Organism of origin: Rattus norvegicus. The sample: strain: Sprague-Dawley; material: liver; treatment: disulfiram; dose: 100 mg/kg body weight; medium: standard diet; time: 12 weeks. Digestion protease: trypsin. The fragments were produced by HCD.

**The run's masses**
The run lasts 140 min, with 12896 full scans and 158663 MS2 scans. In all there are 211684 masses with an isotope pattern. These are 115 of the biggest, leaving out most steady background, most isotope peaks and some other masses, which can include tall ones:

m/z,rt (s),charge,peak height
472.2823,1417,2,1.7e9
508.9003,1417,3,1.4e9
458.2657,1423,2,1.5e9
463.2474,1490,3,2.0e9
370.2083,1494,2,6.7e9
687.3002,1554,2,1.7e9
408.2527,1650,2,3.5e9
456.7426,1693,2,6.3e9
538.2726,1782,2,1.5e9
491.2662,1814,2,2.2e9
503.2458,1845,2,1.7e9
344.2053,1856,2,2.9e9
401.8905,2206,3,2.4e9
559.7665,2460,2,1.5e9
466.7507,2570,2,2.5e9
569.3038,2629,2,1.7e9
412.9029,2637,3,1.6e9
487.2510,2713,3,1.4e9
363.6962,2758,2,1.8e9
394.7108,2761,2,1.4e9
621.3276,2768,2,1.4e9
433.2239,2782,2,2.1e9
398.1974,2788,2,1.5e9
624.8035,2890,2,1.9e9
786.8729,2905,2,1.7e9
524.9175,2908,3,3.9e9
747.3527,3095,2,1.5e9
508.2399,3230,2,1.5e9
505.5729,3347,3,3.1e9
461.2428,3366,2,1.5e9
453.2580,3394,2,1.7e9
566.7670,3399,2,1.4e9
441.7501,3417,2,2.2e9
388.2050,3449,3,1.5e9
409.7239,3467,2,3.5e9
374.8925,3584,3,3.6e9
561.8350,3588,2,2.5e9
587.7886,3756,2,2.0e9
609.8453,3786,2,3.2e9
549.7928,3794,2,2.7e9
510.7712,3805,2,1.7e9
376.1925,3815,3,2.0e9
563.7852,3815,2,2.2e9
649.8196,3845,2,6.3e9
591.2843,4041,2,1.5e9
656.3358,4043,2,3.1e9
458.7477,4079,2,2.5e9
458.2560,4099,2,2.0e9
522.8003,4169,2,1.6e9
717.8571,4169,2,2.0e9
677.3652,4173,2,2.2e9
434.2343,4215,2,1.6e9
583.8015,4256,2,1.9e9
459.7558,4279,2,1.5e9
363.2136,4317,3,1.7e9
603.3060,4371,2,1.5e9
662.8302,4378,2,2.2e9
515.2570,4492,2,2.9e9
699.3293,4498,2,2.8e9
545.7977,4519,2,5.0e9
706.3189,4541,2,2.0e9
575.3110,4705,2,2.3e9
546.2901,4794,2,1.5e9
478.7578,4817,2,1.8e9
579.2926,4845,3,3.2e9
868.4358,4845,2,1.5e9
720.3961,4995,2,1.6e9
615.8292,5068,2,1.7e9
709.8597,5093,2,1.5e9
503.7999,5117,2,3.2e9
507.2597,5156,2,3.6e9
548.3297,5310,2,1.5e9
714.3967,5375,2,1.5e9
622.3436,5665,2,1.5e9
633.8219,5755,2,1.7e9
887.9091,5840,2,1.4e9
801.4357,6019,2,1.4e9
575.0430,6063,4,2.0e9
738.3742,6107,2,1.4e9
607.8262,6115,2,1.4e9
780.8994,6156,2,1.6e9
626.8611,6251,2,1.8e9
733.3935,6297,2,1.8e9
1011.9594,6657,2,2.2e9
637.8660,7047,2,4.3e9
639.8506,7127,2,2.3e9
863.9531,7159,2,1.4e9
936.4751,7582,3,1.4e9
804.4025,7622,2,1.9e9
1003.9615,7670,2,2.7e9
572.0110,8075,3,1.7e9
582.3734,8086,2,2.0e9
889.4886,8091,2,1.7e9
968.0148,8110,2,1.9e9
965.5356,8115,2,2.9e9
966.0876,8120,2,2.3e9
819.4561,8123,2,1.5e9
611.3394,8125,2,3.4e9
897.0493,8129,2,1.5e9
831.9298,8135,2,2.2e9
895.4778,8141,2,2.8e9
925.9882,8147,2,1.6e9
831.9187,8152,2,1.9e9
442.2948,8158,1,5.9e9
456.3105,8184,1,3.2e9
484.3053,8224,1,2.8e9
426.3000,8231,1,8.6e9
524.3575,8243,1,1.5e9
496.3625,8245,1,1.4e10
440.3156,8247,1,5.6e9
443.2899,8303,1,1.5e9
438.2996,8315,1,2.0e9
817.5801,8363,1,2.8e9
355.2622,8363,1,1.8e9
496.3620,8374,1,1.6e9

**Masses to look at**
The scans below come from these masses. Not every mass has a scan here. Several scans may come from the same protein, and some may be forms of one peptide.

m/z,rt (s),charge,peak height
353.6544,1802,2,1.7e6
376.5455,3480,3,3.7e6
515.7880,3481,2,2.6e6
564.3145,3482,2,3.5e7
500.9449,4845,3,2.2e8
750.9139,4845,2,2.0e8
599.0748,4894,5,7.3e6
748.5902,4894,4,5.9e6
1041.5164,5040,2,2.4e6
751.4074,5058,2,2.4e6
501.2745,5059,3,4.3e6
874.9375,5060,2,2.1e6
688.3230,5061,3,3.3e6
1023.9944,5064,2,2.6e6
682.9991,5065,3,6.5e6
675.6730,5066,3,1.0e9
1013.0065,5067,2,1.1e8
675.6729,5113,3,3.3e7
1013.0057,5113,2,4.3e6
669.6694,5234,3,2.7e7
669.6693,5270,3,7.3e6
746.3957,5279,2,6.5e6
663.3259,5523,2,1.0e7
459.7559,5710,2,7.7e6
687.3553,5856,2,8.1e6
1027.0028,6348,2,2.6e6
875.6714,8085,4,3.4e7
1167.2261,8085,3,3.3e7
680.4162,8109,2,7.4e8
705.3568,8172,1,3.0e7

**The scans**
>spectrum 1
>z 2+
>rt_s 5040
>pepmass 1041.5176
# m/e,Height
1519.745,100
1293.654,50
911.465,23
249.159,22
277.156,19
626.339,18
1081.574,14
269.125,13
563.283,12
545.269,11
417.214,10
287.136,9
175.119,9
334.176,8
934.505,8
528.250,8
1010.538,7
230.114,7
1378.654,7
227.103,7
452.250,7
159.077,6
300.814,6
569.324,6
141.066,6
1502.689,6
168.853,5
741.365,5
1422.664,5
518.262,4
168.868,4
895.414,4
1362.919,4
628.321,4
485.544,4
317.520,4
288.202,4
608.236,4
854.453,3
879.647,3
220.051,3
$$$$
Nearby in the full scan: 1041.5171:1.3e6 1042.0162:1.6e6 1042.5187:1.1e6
Ranked matches:
#1 YLGTQPEPDAVGLDSGH(cam)IR [70%]
#2 other [30%]
Protein: Thiosulfate sulfurtransferase (Tst, P24329), if the peptide is right
Marked peaks:
175.12 → y1
288.20 → y2
626.34 → y5
741.37 → y6
854.45 → y7
911.47 → y8
1010.54 → y9
1081.57 → y10
1293.65 → y12
1519.75 → y14
277.16 → b2
334.18 → b3
563.28 → b5
417.21 → b4-H2O
545.27 → b5-H2O
249.16 → a2
141.07 → int GT-H2O
159.08 → int GT
227.10 → int PE
230.11 → int TQ
269.13 → int GTQ-H2O
287.14 → int GTQ

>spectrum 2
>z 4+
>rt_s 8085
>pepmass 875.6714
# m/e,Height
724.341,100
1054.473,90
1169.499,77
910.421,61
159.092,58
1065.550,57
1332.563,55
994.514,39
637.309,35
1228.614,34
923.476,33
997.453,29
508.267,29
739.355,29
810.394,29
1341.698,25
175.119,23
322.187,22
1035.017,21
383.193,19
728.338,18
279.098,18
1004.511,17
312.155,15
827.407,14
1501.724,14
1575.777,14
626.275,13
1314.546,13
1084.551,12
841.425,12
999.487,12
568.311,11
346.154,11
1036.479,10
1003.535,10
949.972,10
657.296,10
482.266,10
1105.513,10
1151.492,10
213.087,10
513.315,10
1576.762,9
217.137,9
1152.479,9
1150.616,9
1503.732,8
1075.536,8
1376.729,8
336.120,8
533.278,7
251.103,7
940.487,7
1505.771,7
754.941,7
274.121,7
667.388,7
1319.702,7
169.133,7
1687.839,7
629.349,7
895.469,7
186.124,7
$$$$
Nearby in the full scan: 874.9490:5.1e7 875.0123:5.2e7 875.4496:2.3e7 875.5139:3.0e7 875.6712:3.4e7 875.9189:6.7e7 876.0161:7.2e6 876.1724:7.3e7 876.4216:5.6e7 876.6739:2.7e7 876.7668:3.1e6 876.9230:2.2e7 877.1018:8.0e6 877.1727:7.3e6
Ranked matches:
#1 GVTAC(cam)HIALAAYLC(cam)GKPDVAVYDGSWSEWFR [99%]
Protein: Thiosulfate sulfurtransferase (Tst, P24329)
Marked peaks:
175.12 → y1
322.19 → y2
508.27 → y3
637.31 → y4
724.34 → y5
910.42 → y6
997.45 → y7
1054.47 → y8
1169.50 → y9
1332.56 → y10
626.28 → b6
739.36 → b7
810.39 → b8
923.48 → b9
994.51 → b10
1065.55 → b11
533.28 → b11++
1228.61 → b12
1341.70 → b13
1501.72 → b14
949.97 → b18++
1035.02 → b20++
1084.55 → b21++
1151.49 → y9-H2O
1152.48 → y9-NH3
1314.55 → y10-H2O
186.12 → int GK
213.09 → int PD
251.10 → int YD-CO
274.12 → int LC(cam)
279.10 → int YD
312.16 → int PDV
336.12 → int YDG
346.15 → int C(cam)GK
383.19 → int PDVA
159.09 → immonium W

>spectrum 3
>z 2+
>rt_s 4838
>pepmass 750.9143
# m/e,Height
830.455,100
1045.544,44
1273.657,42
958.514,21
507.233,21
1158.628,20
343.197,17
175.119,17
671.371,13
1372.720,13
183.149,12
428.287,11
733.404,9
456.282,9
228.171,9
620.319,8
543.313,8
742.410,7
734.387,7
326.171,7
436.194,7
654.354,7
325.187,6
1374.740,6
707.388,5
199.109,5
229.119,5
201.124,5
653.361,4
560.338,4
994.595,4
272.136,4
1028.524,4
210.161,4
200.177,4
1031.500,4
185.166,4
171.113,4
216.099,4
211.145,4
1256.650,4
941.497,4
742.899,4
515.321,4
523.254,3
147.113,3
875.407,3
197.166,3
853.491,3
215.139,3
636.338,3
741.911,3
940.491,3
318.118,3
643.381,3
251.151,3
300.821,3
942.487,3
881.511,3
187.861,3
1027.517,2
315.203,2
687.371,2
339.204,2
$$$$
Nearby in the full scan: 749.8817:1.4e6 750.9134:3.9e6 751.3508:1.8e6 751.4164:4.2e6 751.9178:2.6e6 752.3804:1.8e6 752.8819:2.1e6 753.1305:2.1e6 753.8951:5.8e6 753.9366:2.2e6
Ranked matches:
#1 KVDLSQPLIATC(cam)R [99%]
Protein: Thiosulfate sulfurtransferase (Tst, P24329)
Marked peaks:
175.12 → y1
436.19 → y3
507.23 → y4
620.32 → y5
733.40 → y6
830.46 → y7
958.51 → y8
1045.54 → y9
1158.63 → y10
1273.66 → y11
1372.72 → y12
228.17 → b2
343.20 → b3
456.28 → b4
543.31 → b5
671.37 → b6
881.51 → b8
994.60 → b9
1028.52 → y9-NH3
210.16 → b2-H2O
211.15 → b2-NH3
325.19 → b3-H2O
326.17 → b3-NH3
653.36 → b6-H2O
200.18 → a2
315.20 → a3
428.29 → a4
515.32 → a5
643.38 → a6
741.91 → parent-H2O++
201.12 → int LS
216.10 → int SQ
229.12 → int DL
339.20 → int QPL

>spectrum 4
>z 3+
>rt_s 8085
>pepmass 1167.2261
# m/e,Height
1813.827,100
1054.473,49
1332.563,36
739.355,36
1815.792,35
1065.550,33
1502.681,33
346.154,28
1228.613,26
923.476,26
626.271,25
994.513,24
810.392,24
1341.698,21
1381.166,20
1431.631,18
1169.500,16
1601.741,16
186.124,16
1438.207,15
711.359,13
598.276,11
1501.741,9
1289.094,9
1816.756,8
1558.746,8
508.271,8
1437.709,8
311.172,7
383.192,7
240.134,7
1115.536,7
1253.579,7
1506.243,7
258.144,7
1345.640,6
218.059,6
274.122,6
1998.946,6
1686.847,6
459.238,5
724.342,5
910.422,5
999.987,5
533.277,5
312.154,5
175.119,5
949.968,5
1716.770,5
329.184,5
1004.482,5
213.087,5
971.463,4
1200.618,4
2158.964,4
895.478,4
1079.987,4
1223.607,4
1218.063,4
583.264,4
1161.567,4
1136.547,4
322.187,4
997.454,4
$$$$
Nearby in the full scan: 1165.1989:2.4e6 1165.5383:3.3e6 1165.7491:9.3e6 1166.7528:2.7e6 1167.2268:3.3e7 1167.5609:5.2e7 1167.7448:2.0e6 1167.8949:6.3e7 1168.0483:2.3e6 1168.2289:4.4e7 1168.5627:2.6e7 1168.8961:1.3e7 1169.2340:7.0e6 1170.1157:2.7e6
The same neutral mass as scan 2, at another charge and at about the same time. The peaks in common include that scan's y2, y3, y5, y6, y7, y8, y9 and y10.
Ranked matches:
#1 GVTAC(cam)HIALAAYLC(cam)GKPDVAVYDGSWSEWFR [99%]
Protein: Thiosulfate sulfurtransferase (Tst, P24329)
Marked peaks:
175.12 → y1
322.19 → y2
508.27 → y3
724.34 → y5
910.42 → y6
997.45 → y7
1054.47 → y8
1169.50 → y9
1332.56 → y10
1431.63 → y11
1502.68 → y12
1601.74 → y13
1716.77 → y14
1813.83 → y15
971.46 → y16++
1998.95 → y17
2158.96 → y18
1079.99 → y18++
1218.06 → y20++
1253.58 → y21++
1289.09 → y22++
1345.64 → y23++
1381.17 → y24++
1437.71 → y25++
1506.24 → y26++
258.14 → b3
329.18 → b4
626.27 → b6
739.36 → b7
810.39 → b8
923.48 → b9
994.51 → b10
1065.55 → b11
533.28 → b11++
1228.61 → b12
1341.70 → b13
1501.74 → b14
1558.75 → b15
1686.85 → b16
949.97 → b18++
1223.61 → b23++
240.13 → b3-H2O
311.17 → b4-H2O
598.28 → a6
711.36 → a7
895.48 → a9
1200.62 → a12
186.12 → int GK
213.09 → int PD
218.06 → int C(cam)G
274.12 → int LC(cam)
312.15 → int PDV
346.15 → int C(cam)GK
383.19 → int PDVA
459.24 → int LC(cam)GK
1438.21 → y25++ M+1

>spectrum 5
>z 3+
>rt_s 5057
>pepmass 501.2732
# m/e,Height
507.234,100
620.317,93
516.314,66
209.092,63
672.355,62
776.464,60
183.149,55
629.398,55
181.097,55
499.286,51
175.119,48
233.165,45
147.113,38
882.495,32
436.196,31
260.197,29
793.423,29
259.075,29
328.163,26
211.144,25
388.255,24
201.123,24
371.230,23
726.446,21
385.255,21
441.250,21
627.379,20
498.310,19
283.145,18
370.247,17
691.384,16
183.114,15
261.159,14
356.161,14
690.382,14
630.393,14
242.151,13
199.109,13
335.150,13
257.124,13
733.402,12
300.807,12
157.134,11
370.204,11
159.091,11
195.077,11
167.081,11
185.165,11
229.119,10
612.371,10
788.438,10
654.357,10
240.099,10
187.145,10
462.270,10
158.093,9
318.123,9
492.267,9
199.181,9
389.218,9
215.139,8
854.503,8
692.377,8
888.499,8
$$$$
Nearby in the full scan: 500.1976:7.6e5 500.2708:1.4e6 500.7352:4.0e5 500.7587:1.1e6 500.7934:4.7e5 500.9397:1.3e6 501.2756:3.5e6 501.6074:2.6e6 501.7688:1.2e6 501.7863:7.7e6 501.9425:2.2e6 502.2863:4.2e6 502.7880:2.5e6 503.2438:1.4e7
Against scan 3, the neutral mass is about 0.98 Da heavier. Shared peaks include scan 3's y1, y3, y4, y5 and y6. Shifted by that mass: that scan's b6 to 672.36, b8 to 882.50.
Ranked matches:
#1 KVDLSQ(deam)PLIATC(cam)R [95%]
Protein: Thiosulfate sulfurtransferase (Tst, P24329)
Marked peaks:
175.12 → y1
335.15 → y2
436.20 → y3
507.23 → y4
620.32 → y5
733.40 → y6
672.36 → b6
882.50 → b8
158.09 → y1-NH3
318.12 → y2-NH3
211.14 → b2-NH3
328.16 → b6-NH3++
854.50 → a8

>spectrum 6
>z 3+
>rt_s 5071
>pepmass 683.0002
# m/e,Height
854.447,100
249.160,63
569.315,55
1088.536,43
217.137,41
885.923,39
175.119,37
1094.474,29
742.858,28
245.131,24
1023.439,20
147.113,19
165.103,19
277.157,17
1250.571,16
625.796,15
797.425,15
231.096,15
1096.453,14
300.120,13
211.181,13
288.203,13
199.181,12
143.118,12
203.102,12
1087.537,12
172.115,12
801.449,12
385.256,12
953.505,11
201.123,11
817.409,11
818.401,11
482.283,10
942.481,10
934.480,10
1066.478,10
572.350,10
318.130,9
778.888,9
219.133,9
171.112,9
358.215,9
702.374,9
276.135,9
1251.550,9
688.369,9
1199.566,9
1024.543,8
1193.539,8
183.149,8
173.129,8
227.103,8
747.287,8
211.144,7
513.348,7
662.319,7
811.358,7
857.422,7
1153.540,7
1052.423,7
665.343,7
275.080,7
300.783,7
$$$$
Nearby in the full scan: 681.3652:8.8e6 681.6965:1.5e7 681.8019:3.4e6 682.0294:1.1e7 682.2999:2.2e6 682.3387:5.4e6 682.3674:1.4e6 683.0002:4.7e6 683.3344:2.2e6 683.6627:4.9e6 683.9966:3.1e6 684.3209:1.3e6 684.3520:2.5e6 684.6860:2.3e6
Ranked matches:
#1 YLGTQPEPDAVGLDSGHIR, carrying a sodium ion in place of a proton (+21.982 Da) at an undetermined site [90%]
Protein: Thiosulfate sulfurtransferase (Tst, P24329)
Marked peaks:
175.12 → y1
288.20 → y2
482.28 → y4
569.32 → y5
797.43 → y7
854.45 → y8
953.51 → y9
1024.54 → y10
742.86 → y14++
885.92 → y17++
277.16 → b2
811.36 → b7
1023.44 → b9
1094.47 → b10
1193.54 → b11
1250.57 → b12
249.16 → a2
1066.48 → a10
143.12 → int LG-CO
171.11 → int LG

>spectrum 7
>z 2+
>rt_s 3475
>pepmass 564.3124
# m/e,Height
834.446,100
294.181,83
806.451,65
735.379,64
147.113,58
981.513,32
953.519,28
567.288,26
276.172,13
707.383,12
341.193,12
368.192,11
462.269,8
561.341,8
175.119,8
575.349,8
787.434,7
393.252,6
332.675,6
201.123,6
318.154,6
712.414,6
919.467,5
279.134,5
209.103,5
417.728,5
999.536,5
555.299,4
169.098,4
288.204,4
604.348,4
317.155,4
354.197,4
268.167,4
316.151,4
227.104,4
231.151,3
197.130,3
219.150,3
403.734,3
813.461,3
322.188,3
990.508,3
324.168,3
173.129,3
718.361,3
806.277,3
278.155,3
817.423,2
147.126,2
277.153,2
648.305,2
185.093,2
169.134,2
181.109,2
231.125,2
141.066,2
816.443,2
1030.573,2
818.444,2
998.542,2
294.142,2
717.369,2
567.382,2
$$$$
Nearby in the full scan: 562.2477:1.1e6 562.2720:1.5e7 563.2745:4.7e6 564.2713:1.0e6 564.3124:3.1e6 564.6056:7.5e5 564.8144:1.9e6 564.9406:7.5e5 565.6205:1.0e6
Ranked matches:
#1 PSRPEPAVFK [99%]
Protein: Thiosulfate sulfurtransferase (Tst, P24329)
Marked peaks:
147.11 → y1
294.18 → y2
393.25 → y3
561.34 → y5
787.43 → y7
1030.57 → y9
185.09 → b2
341.19 → b3
567.29 → b5
332.68 → b6++
735.38 → b7
368.19 → b7++
834.45 → b8
417.73 → b8++
981.51 → b9
276.17 → y2-H2O
277.15 → y2-NH3
324.17 → b3-NH3
717.37 → b7-H2O
816.44 → b8-H2O
817.42 → b8-NH3
707.38 → a7
806.45 → a8
953.52 → a9
169.10 → int PA
227.10 → int PE
268.17 → int PAV

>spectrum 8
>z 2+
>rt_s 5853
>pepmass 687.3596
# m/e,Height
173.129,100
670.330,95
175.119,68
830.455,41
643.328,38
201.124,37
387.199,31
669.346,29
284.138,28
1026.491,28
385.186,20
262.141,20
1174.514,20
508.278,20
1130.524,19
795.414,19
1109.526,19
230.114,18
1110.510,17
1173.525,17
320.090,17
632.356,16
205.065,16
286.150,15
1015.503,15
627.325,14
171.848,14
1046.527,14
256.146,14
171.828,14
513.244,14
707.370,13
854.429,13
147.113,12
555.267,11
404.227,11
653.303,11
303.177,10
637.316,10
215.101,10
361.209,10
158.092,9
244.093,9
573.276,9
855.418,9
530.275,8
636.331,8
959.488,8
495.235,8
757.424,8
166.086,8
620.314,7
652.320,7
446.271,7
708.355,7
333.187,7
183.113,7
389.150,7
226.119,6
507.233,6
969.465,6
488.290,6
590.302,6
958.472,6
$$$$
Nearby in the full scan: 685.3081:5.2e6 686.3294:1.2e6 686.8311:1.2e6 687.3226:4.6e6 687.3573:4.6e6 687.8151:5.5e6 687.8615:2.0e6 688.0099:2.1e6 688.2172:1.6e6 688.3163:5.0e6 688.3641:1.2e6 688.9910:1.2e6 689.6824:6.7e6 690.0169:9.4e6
Against scan 5, the neutral mass is about 128.09 Da lighter. Shared peaks include scan 5's y1, y4 and y5.
Ranked matches:
#1 VDLSQ(deam)PLIATC(cam)R [90%]
Protein: Thiosulfate sulfurtransferase (Tst, P24329)
Marked peaks:
175.12 → y1
507.23 → y4
620.31 → y5
830.46 → y7
959.49 → y8
1046.53 → y9
215.10 → b2
158.09 → y1-NH3

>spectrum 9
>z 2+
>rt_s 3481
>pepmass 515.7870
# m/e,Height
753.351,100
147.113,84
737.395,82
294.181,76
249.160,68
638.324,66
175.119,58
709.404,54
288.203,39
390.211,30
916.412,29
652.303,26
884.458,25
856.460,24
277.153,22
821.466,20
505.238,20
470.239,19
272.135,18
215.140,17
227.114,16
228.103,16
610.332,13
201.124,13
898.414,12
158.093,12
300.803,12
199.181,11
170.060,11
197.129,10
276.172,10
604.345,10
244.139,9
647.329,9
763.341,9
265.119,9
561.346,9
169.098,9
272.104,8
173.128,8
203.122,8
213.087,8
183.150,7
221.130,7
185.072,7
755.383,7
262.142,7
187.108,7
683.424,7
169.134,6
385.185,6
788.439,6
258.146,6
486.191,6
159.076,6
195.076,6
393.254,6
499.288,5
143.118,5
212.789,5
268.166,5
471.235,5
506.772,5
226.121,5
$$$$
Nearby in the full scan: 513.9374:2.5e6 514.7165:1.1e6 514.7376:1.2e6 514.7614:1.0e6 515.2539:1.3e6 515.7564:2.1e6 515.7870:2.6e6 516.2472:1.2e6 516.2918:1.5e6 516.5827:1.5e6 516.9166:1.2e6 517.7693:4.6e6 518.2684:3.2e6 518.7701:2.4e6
Compared with scan 7, this peptide measures about 97.05 Da lighter. The two peak together, so the shorter may have broken off the longer in the ion source. Recurring here: that scan's y1, y2, y3 and y5. Shifted by that mass: scan 7's b3 to 244.14 (b2 here), b5 to 470.24 (b4 here), b7 to 638.32 (b6 here), b8 to 737.40 (b7 here), b9 to 884.46 (b8 here).
Ranked matches:
#1 SRPEPAVFK [98%]
Protein: Thiosulfate sulfurtransferase (Tst, P24329)
Marked peaks:
147.11 → y1
294.18 → y2
393.25 → y3
561.35 → y5
244.14 → b2
470.24 → b4
638.32 → b6
737.40 → b7
884.46 → b8
276.17 → y2-H2O
277.15 → y2-NH3
227.11 → b2-NH3
610.33 → a6
709.40 → a7
268.17 → int PAV

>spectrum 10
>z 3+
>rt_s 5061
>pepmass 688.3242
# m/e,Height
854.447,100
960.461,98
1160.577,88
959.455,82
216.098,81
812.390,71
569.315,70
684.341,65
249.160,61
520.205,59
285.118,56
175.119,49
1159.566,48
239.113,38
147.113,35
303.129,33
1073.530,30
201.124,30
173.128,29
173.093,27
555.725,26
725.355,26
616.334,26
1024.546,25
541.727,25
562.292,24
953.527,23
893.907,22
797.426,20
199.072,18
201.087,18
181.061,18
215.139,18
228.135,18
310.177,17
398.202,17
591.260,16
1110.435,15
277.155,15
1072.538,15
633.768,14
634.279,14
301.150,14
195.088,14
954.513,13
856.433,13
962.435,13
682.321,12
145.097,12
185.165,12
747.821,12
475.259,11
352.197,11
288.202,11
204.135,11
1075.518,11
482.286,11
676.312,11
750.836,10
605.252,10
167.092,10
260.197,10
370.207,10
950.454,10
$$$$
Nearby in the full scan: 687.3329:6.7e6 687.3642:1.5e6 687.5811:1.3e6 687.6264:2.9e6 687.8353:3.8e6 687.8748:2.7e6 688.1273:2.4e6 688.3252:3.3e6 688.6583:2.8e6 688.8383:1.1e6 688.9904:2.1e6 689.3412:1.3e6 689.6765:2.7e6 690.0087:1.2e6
Against scan 6, this peptide measures about 15.97 Da heavier. Recurring here: scan 6's y1, y2, y4, y5, y7, y8, y9 and y10. Shifted by that mass, divided by the ion's charge: scan 6's b10 to 1110.44, y14++ to 750.84, y17++ to 893.91.
Ranked matches:
#1 YLGTQPEPDAVGLDSGHIR + a calcium ion in place of two protons (+37.947 Da) (site open) [90%]
Protein: Thiosulfate sulfurtransferase (Tst, P24329)
Marked peaks:
175.12 → y1
288.20 → y2
482.29 → y4
569.32 → y5
684.34 → y6
797.43 → y7
854.45 → y8
953.53 → y9
1024.55 → y10
750.84 → y14++
893.91 → y17++
950.45 → y18++
277.16 → b2
1110.44 → b10
249.16 → a2
682.32 → parent-H2O+++
228.14 → int AVG

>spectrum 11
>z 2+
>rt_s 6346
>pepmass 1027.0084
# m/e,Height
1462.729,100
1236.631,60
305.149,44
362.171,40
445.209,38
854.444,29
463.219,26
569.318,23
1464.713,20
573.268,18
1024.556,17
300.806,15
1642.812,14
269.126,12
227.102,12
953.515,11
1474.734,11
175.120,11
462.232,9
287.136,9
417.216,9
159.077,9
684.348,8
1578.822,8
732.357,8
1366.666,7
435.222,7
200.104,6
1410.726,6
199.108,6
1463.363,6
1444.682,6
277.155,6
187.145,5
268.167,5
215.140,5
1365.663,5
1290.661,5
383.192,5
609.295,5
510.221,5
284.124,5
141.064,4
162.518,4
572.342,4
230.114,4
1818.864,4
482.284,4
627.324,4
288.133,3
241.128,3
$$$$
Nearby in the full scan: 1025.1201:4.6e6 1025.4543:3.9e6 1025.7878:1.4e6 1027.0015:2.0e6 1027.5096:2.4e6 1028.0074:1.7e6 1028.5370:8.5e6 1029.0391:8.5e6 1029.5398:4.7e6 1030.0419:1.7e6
Against scan 6, the neutral mass is about 6.02 Da heavier. Shared peaks include that scan's y1, y4, y5, y8, y9 and y10.
Ranked matches:
#1 (fo)-YLGTQPEPDAVGLDSGHIR [90%]
Protein: Thiosulfate sulfurtransferase (Tst, P24329)
Marked peaks:
175.12 → y1
482.28 → y4
569.32 → y5
684.35 → y6
854.44 → y8
953.52 → y9
1024.56 → y10
1236.63 → y12
1365.66 → y13
1462.73 → y14
305.15 → b2
362.17 → b3
463.22 → b4
287.14 → b2-H2O
445.21 → b4-H2O
573.27 → b5-H2O
277.16 → a2
435.22 → a4
141.06 → int GT-H2O
159.08 → int GT
199.11 → int PE-CO
227.10 → int PE
230.11 → int TQ
284.12 → int PDA
383.19 → int PDAV
510.22 → int PEPDA
1366.67 → y13 M+1

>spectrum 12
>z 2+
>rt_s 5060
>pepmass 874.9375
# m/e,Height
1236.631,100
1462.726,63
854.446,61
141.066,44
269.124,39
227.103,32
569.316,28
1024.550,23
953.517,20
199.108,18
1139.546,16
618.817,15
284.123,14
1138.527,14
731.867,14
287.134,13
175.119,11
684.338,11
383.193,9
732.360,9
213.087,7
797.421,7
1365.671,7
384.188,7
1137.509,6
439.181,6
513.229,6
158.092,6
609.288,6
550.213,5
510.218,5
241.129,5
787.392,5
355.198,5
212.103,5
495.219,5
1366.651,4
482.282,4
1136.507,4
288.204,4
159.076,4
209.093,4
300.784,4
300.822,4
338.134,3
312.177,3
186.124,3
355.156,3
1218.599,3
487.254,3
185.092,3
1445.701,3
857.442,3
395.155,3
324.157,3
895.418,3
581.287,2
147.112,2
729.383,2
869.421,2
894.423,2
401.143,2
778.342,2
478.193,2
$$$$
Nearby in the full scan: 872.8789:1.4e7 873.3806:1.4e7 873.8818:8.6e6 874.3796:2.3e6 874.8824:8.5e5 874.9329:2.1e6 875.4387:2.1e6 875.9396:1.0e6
Compared with scan 6, the neutral mass is about 298.12 Da lighter. The peaks in common include scan 6's y1, y2, y4, y5, y7, y8, y9 and y10. Moved by the same mass: scan 6's b7 to 513.23 (b5 here), b11 to 895.42 (b9 here).
Ranked matches:
#1 GTQPEPDAVGLDSGHIR [90%]
Protein: Thiosulfate sulfurtransferase (Tst, P24329)
Marked peaks:
175.12 → y1
288.20 → y2
482.28 → y4
569.32 → y5
684.34 → y6
797.42 → y7
854.45 → y8
953.52 → y9
1024.55 → y10
1236.63 → y12
618.82 → y12++
1365.67 → y13
1462.73 → y14
731.87 → y14++
159.08 → b2
287.13 → b3
384.19 → b4
513.23 → b5
895.42 → b9
158.09 → y1-NH3
1445.70 → y14-NH3
141.07 → b2-H2O
269.12 → b3-H2O
495.22 → b5-H2O
778.34 → b8-H2O
185.09 → int PD-CO
199.11 → int PE-CO
209.09 → int PE-H2O
213.09 → int PD
227.10 → int PE
284.12 → int PDA
324.16 → int PEP
383.19 → int PDAV
439.18 → int PEPD
510.22 → int PEPDA
609.29 → int PEPDAV

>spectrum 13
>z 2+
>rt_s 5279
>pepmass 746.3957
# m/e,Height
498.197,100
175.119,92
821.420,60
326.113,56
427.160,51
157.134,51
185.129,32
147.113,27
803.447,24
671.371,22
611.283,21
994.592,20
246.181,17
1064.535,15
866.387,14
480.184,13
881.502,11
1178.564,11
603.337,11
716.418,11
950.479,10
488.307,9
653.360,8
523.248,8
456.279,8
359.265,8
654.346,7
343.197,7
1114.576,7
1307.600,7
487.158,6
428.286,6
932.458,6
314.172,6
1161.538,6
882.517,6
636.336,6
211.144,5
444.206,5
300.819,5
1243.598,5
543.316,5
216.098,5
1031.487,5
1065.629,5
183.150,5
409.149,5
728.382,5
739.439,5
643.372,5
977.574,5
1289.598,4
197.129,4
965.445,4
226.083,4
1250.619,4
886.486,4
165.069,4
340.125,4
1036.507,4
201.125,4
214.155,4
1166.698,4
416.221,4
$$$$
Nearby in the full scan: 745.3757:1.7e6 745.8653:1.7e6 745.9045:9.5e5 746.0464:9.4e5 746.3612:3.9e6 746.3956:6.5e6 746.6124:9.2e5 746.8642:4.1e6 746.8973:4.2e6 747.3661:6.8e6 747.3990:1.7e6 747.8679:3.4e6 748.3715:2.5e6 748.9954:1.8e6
Against scan 3, the neutral mass is about 9.04 Da lighter. Recurring here: scan 3's b3, b4, b5, b6, b8, b9 and y1. Moved by the same mass: that scan's y3 to 427.16, y4 to 498.20, y5 to 611.28, y7 to 821.42, y9 to 1036.51.
Ranked matches:
#1 KVDLSQPLIATC(triox)R [90%]
Protein: Thiosulfate sulfurtransferase (Tst, P24329)
Marked peaks:
175.12 → y1
326.11 → y2
427.16 → y3
498.20 → y4
611.28 → y5
821.42 → y7
1036.51 → y9
343.20 → b3
456.28 → b4
543.32 → b5
671.37 → b6
881.50 → b8
994.59 → b9
1065.63 → b10
409.15 → y3-H2O
480.18 → y4-H2O
932.46 → y8-NH3
211.14 → b2-NH3
653.36 → b6-H2O
654.35 → b6-NH3
977.57 → b9-NH3
428.29 → a4
157.13 → int IA-CO
185.13 → int IA
201.13 → int LS
216.10 → int SQ
444.21 → int DLSQ

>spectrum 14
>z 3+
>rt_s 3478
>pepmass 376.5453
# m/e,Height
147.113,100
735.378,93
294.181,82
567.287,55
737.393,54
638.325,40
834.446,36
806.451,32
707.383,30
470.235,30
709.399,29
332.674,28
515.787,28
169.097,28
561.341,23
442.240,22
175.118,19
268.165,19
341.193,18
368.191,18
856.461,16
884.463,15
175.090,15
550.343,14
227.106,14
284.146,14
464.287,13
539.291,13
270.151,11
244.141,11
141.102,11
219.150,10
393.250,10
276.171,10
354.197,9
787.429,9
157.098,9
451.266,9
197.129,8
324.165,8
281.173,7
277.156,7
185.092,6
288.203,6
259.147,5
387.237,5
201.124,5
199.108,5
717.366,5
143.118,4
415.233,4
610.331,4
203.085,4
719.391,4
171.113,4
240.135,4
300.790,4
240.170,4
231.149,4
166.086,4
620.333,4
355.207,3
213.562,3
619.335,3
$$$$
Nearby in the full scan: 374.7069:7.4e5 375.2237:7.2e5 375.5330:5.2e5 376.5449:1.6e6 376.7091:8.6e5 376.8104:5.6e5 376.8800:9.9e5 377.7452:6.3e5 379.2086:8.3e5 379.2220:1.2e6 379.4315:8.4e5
Same neutral mass as scan 7, at another charge and at about the same time. Recurring here: scan 7's b7, b7++, b8, y1, y2, y3, y5 and y7.
Ranked matches:
#1 PSRPEPAVFK [99%]
Protein: Thiosulfate sulfurtransferase (Tst, P24329)
Marked peaks:
147.11 → y1
294.18 → y2
393.25 → y3
197.13 → y3++
464.29 → y4
561.34 → y5
281.17 → y5++
787.43 → y7
515.79 → y9++
185.09 → b2
341.19 → b3
567.29 → b5
284.15 → b5++
332.67 → b6++
735.38 → b7
368.19 → b7++
834.45 → b8
276.17 → y2-H2O
277.16 → y2-NH3
324.17 → b3-NH3
717.37 → b7-H2O
157.10 → a2
539.29 → a5
707.38 → a7
806.45 → a8
141.10 → int PA-CO
143.12 → int AV-CO
169.10 → int PA
171.11 → int AV
244.14 → int SR
268.17 → int PAV
415.23 → int PAVF
470.24 → int SRPE

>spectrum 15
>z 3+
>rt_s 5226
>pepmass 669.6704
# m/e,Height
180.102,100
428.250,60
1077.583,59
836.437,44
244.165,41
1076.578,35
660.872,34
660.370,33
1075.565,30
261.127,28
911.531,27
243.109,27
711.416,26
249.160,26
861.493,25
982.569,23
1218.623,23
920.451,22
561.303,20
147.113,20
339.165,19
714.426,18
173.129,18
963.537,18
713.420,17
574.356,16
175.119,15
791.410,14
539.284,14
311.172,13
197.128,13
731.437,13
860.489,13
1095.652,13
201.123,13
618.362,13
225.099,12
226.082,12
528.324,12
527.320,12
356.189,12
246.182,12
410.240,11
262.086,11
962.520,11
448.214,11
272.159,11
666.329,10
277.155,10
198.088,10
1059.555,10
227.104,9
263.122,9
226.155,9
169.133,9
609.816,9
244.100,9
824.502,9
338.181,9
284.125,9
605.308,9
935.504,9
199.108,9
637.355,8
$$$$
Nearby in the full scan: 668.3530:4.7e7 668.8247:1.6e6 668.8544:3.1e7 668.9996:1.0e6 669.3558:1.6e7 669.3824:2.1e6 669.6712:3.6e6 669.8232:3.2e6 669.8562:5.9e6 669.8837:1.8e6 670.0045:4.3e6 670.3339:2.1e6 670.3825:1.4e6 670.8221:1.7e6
Ranked matches:
#1 YLGTQPEPDAVGLD(-h2o)SGHIR [25%]
#2 YLGTQPEPDAVGLDS(-h2o)GHIR [10%]
#3 other [65%]
Protein: Thiosulfate sulfurtransferase (Tst, P24329), if the peptide is right
Marked peaks (first sequence):
175.12 → y1
666.33 → y6
836.44 → y8
935.50 → y9
1218.62 → y12
609.82 → y12++
277.16 → b2
249.16 → a2

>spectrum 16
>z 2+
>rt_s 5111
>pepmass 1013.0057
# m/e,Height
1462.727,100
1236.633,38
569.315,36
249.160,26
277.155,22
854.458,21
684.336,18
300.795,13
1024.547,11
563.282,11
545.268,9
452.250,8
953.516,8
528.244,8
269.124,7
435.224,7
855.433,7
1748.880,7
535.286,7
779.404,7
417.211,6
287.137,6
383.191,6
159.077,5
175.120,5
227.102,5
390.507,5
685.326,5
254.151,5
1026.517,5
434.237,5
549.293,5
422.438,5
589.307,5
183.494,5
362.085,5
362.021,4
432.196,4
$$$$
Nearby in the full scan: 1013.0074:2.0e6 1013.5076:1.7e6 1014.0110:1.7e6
Against scan 6, the neutral mass is about 21.98 Da lighter. The peaks in common include scan 6's b2, y1, y5, y8, y9 and y10.
Ranked matches:
#1 YLGTQPEPDAVGLDSGHIR [99%]
Protein: Thiosulfate sulfurtransferase (Tst, P24329)
Marked peaks:
175.12 → y1
569.32 → y5
684.34 → y6
854.46 → y8
953.52 → y9
1024.55 → y10
1236.63 → y12
1462.73 → y14
277.16 → b2
435.22 → b4
563.28 → b5
417.21 → b4-H2O
545.27 → b5-H2O
249.16 → a2
535.29 → a5
159.08 → int GT
227.10 → int PE
269.12 → int GTQ-H2O
287.14 → int GTQ
383.19 → int PDAV

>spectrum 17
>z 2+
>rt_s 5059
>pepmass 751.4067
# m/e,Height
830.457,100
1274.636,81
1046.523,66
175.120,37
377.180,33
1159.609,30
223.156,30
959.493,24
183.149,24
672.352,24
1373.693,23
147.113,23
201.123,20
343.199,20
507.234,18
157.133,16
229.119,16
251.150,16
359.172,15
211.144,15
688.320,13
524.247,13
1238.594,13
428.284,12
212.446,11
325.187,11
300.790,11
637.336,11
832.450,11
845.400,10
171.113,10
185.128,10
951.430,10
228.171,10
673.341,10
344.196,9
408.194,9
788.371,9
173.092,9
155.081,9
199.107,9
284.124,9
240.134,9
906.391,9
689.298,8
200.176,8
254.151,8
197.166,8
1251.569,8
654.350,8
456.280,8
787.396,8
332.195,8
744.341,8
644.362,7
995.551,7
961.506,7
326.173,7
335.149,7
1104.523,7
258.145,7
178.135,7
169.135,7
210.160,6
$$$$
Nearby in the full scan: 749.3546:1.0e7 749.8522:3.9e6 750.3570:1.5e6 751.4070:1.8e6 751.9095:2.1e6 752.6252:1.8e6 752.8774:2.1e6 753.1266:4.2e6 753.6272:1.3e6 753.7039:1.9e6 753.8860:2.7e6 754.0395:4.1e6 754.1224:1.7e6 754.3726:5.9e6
Same neutral mass as scan 5, at another charge and at about the same time. The peaks in common include that scan's b6, y1, y2 and y4.
Ranked matches:
#1 KVDLSQ(deam)PLIATC(cam)R [99%]
Protein: Thiosulfate sulfurtransferase (Tst, P24329)
Marked peaks:
175.12 → y1
335.15 → y2
507.23 → y4
830.46 → y7
959.49 → y8
1046.52 → y9
1159.61 → y10
1274.64 → y11
1373.69 → y12
228.17 → b2
343.20 → b3
456.28 → b4
672.35 → b6
210.16 → b2-H2O
211.14 → b2-NH3
325.19 → b3-H2O
326.17 → b3-NH3
654.35 → b6-H2O
200.18 → a2
428.28 → a4
644.36 → a6
155.08 → int AT-H2O
157.13 → int IA-CO
173.09 → int AT
185.13 → int IA
201.12 → int LS
229.12 → int DL

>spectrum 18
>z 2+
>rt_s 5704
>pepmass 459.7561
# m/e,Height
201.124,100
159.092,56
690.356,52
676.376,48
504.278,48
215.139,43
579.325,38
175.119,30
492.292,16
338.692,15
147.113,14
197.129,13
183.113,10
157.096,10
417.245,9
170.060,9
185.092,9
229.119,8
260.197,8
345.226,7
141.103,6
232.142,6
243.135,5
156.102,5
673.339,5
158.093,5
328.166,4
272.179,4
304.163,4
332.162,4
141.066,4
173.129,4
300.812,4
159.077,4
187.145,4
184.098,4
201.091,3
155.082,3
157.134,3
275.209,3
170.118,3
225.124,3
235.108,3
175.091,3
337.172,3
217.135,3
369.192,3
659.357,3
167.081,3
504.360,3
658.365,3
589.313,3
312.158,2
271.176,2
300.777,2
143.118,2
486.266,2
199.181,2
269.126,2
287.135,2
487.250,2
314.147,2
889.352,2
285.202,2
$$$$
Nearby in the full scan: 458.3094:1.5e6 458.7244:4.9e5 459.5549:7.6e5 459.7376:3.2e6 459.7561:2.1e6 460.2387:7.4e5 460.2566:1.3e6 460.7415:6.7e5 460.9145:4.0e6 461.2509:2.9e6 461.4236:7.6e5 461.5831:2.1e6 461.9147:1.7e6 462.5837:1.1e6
Ranked matches:
#1 ELPSFLGR [99%]
Protein: Protein S100-A4 (S100a4, P05942)
Marked peaks:
175.12 → y1
232.14 → y2
345.23 → y3
492.29 → y4
579.33 → y5
676.38 → y6
338.69 → y6++
243.14 → b2
158.09 → y1-NH3
658.37 → y6-H2O
659.36 → y6-NH3
225.12 → b2-H2O
215.14 → a2
314.15 → int PSF-H2O
332.16 → int PSF

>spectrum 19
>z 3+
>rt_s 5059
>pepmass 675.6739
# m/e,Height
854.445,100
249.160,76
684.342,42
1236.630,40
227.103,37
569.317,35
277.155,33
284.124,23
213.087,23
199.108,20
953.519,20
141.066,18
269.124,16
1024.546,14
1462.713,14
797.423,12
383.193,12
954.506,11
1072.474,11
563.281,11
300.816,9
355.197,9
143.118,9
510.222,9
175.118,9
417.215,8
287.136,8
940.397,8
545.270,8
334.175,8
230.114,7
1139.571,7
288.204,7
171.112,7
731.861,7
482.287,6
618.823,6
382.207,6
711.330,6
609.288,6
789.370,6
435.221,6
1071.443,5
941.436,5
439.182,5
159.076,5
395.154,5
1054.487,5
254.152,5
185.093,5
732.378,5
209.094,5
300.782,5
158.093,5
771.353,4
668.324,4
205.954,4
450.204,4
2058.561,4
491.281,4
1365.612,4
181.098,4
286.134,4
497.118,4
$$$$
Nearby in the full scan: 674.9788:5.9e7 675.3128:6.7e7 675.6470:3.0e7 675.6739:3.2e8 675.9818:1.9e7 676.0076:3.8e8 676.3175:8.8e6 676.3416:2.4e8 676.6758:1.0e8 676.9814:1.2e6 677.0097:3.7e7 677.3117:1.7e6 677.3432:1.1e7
Same neutral mass as scan 16, in a different charge state. The peaks in common include scan 16's y1, y5, y6, y8, y9, y10, y12 and y14.
Ranked matches:
#1 YLGTQPEPDAVGLDSGHIR [99%]
Protein: Thiosulfate sulfurtransferase (Tst, P24329)
Marked peaks:
175.12 → y1
288.20 → y2
482.29 → y4
569.32 → y5
684.34 → y6
797.42 → y7
854.45 → y8
953.52 → y9
1024.55 → y10
1139.57 → y11
1236.63 → y12
618.82 → y12++
1462.71 → y14
731.86 → y14++
277.16 → b2
334.18 → b3
435.22 → b4
563.28 → b5
789.37 → b7
1072.47 → b10
158.09 → y1-NH3
417.22 → b4-H2O
545.27 → b5-H2O
771.35 → b7-H2O
1054.49 → b10-H2O
249.16 → a2
141.07 → int GT-H2O
143.12 → int LG-CO
159.08 → int GT
171.11 → int LG
185.09 → int PD-CO
199.11 → int PE-CO
213.09 → int PD
227.10 → int PE
230.11 → int TQ
269.12 → int GTQ-H2O
284.12 → int PDA
287.14 → int GTQ
383.19 → int PDAV
439.18 → int PEPD
609.29 → int PEPDAV

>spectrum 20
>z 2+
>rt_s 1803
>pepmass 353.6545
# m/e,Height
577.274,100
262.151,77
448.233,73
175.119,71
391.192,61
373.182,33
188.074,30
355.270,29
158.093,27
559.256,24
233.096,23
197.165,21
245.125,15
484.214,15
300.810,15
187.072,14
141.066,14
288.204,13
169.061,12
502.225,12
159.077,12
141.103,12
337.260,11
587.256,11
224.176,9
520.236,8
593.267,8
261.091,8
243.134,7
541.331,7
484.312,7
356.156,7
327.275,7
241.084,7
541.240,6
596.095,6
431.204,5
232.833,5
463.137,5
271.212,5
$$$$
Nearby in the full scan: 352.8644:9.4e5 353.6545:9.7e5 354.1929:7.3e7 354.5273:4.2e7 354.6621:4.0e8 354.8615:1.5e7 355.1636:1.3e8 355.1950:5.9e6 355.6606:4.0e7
Ranked matches:
#1 ADGGDGSK [60%]
#2 other [40%]
Protein: Coiled-coil domain-containing protein 127 (Ccdc127, Q6PEB9), if the peptide is right
Marked peaks:
520.24 → y6
187.07 → b2
502.23 → y6-H2O
169.06 → b2-H2O
159.08 → a2

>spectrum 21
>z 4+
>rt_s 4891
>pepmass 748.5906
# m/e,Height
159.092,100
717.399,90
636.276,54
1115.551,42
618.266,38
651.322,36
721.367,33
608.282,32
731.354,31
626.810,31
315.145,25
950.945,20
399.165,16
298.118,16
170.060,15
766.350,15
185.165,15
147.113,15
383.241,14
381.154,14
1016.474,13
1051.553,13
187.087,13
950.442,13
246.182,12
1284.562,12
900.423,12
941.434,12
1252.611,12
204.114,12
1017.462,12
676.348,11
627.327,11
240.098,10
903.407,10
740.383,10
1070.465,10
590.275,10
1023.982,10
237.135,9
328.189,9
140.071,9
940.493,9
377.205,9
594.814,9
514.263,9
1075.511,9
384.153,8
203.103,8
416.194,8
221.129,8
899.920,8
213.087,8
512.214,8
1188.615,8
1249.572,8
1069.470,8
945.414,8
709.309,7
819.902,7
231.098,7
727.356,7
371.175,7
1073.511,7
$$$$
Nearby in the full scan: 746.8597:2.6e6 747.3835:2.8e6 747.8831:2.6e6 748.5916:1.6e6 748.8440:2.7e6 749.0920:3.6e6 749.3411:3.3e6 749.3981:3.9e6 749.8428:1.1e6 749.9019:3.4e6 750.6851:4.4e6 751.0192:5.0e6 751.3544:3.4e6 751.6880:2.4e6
Ranked matches:
#1 ETWQQGNTFTC(cam)SVLHEGLHN(deam)HHTEK [98%]
Protein: Ig gamma-2A chain C region (Igg-2a, P20760)
Marked peaks:
147.11 → y1
377.21 → y3
514.26 → y4
651.32 → y5
766.35 → y6
903.41 → y7
1073.51 → y9
819.90 → y14++
899.92 → y15++
950.44 → y16++
1023.98 → y17++
231.10 → b2
945.41 → b8
941.43 → y16-H2O++
213.09 → b2-H2O
399.17 → b3-H2O
203.10 → a2
416.19 → int TWQ
159.09 → immonium W
900.42 → y15++ M+1
950.95 → y16++ M+1

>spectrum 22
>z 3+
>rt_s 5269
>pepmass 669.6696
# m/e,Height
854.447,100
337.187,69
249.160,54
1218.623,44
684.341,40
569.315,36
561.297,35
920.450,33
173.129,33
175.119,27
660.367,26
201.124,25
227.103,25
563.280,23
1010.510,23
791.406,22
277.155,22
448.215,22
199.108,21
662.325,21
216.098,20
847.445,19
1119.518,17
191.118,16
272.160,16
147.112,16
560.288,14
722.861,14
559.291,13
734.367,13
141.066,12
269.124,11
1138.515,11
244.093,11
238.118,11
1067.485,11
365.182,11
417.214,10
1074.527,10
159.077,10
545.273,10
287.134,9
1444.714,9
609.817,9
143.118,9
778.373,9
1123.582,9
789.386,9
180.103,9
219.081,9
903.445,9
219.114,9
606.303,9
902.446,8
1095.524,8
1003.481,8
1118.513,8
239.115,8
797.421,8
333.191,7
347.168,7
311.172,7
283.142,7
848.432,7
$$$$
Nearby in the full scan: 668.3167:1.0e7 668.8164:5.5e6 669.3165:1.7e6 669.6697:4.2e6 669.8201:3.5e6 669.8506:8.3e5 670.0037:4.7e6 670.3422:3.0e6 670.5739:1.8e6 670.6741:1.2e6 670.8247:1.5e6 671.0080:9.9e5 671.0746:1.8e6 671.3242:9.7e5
Relative to scan 16, this peptide measures about 18.01 Da lighter. The peaks in common include scan 16's b2, b5, y1, y5, y6 and y8. Moved by the same mass: that scan's y12 to 1218.62, y14 to 1444.71.
Ranked matches:
#1 YLGTQPEPD(-h2o)AVGLDSGHIR [85%]
#2 other [15%]
Protein: Thiosulfate sulfurtransferase (Tst, P24329)
Marked peaks:
175.12 → y1
569.32 → y5
684.34 → y6
797.42 → y7
854.45 → y8
1218.62 → y12
609.82 → y12++
1444.71 → y14
722.86 → y14++
277.16 → b2
563.28 → b5
778.37 → y15-NH3++
417.21 → b4-H2O
545.27 → b5-H2O
249.16 → a2
269.12 → int GTQ-H2O
272.16 → int LGT
287.13 → int GTQ
365.18 → int PD(-h2o)AV

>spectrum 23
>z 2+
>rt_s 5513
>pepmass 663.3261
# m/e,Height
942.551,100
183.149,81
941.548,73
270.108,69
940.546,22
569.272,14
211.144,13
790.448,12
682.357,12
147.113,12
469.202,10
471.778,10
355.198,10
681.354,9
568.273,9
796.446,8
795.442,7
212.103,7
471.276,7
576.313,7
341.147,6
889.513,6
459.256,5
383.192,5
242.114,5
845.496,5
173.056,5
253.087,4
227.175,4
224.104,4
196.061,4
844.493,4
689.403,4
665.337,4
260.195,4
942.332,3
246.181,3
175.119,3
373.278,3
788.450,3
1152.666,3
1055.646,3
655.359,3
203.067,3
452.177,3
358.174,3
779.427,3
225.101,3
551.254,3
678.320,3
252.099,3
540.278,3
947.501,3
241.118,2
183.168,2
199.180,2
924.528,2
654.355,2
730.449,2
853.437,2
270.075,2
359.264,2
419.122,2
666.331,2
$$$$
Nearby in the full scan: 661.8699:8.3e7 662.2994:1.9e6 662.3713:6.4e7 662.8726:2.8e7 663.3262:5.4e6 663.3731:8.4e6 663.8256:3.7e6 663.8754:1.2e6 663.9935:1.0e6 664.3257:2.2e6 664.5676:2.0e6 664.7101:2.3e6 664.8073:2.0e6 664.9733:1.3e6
Ranked matches:
#1 SN(deam)SM(ox)VTLGC(cam)LVK [90%]
Protein: Ig gamma-2A chain C region (Igg-2a, P20760) (or a close relative)
Marked peaks:
147.11 → y1
246.18 → y2
359.26 → y3
576.31 → y5
689.40 → y6
790.45 → y7
889.51 → y8
203.07 → b2
419.12 → b4-H2O

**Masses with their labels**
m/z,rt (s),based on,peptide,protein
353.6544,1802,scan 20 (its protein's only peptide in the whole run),ADGGDGSK (uncertain),"Ccdc127, if the peptide is right (rests on one peptide)"
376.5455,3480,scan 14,PSRPEPAVFK,Tst
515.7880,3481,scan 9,SRPEPAVFK,Tst
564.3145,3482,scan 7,PSRPEPAVFK,Tst
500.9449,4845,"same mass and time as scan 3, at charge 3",KVDLSQPLIATC(cam)R,Tst
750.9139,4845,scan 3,KVDLSQPLIATC(cam)R,Tst
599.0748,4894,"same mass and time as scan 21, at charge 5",ETWQQGNTFTC(cam)SVLHEGLHN(deam)HHTEK,Igg-2a
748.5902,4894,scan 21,ETWQQGNTFTC(cam)SVLHEGLHN(deam)HHTEK,Igg-2a
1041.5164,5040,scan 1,YLGTQPEPDAVGLDSGH(cam)IR (uncertain),"Tst, if the peptide is right"
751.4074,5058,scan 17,KVDLSQ(deam)PLIATC(cam)R,Tst
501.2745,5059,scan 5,KVDLSQ(deam)PLIATC(cam)R,Tst
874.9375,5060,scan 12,GTQPEPDAVGLDSGHIR,Tst
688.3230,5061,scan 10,YLGTQPEPDAVGLDSGHIR + a calcium ion in place of two protons (+37.947 Da) (site open),Tst
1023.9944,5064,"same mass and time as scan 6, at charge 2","YLGTQPEPDAVGLDSGHIR and a sodium ion in place of a proton (+21.982 Da), position not fixed by the fragments",Tst
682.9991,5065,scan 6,"YLGTQPEPDAVGLDSGHIR and a sodium ion in place of a proton (+21.982 Da), position not fixed by the fragments",Tst
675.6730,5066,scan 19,YLGTQPEPDAVGLDSGHIR,Tst
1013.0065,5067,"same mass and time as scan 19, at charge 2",YLGTQPEPDAVGLDSGHIR,Tst
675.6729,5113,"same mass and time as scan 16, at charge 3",YLGTQPEPDAVGLDSGHIR,Tst
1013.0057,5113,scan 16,YLGTQPEPDAVGLDSGHIR,Tst
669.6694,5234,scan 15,YLGTQPEPDAVGLD(-h2o)SGHIR (only a guess),"Tst, if the peptide is right"
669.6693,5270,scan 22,YLGTQPEPD(-h2o)AVGLDSGHIR,Tst
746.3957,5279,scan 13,KVDLSQPLIATC(triox)R,Tst
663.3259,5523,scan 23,SN(deam)SM(ox)VTLGC(cam)LVK,Igg-2a (or a close relative)
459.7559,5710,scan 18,ELPSFLGR,S100a4
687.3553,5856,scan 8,VDLSQ(deam)PLIATC(cam)R,Tst
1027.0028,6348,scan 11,(fo)-YLGTQPEPDAVGLDSGHIR,Tst
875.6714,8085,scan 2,GVTAC(cam)HIALAAYLC(cam)GKPDVAVYDGSWSEWFR,Tst
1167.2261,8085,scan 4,GVTAC(cam)HIALAAYLC(cam)GKPDVAVYDGSWSEWFR,Tst
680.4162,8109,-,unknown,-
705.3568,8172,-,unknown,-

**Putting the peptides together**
- Scans 2, 3, 4, 5, 6, 7, 8, 9, 10, 11, 12, 13, 14, 16, 17, 19 and 22: 7 peptides of Thiosulfate sulfurtransferase (Tst, P24329). These scans cover residues 145-154, 188-206, 237-249 and 251-281 of its 297 residues. Scans 1 and 15 may belong here too.
- Scans 21 and 23: 2 peptides of Ig gamma-2A chain C region (Igg-2a, P20760). These scans cover residues 19-30 and 290-314 of its 322 residues. 1 of the peptides could also come from a close relative.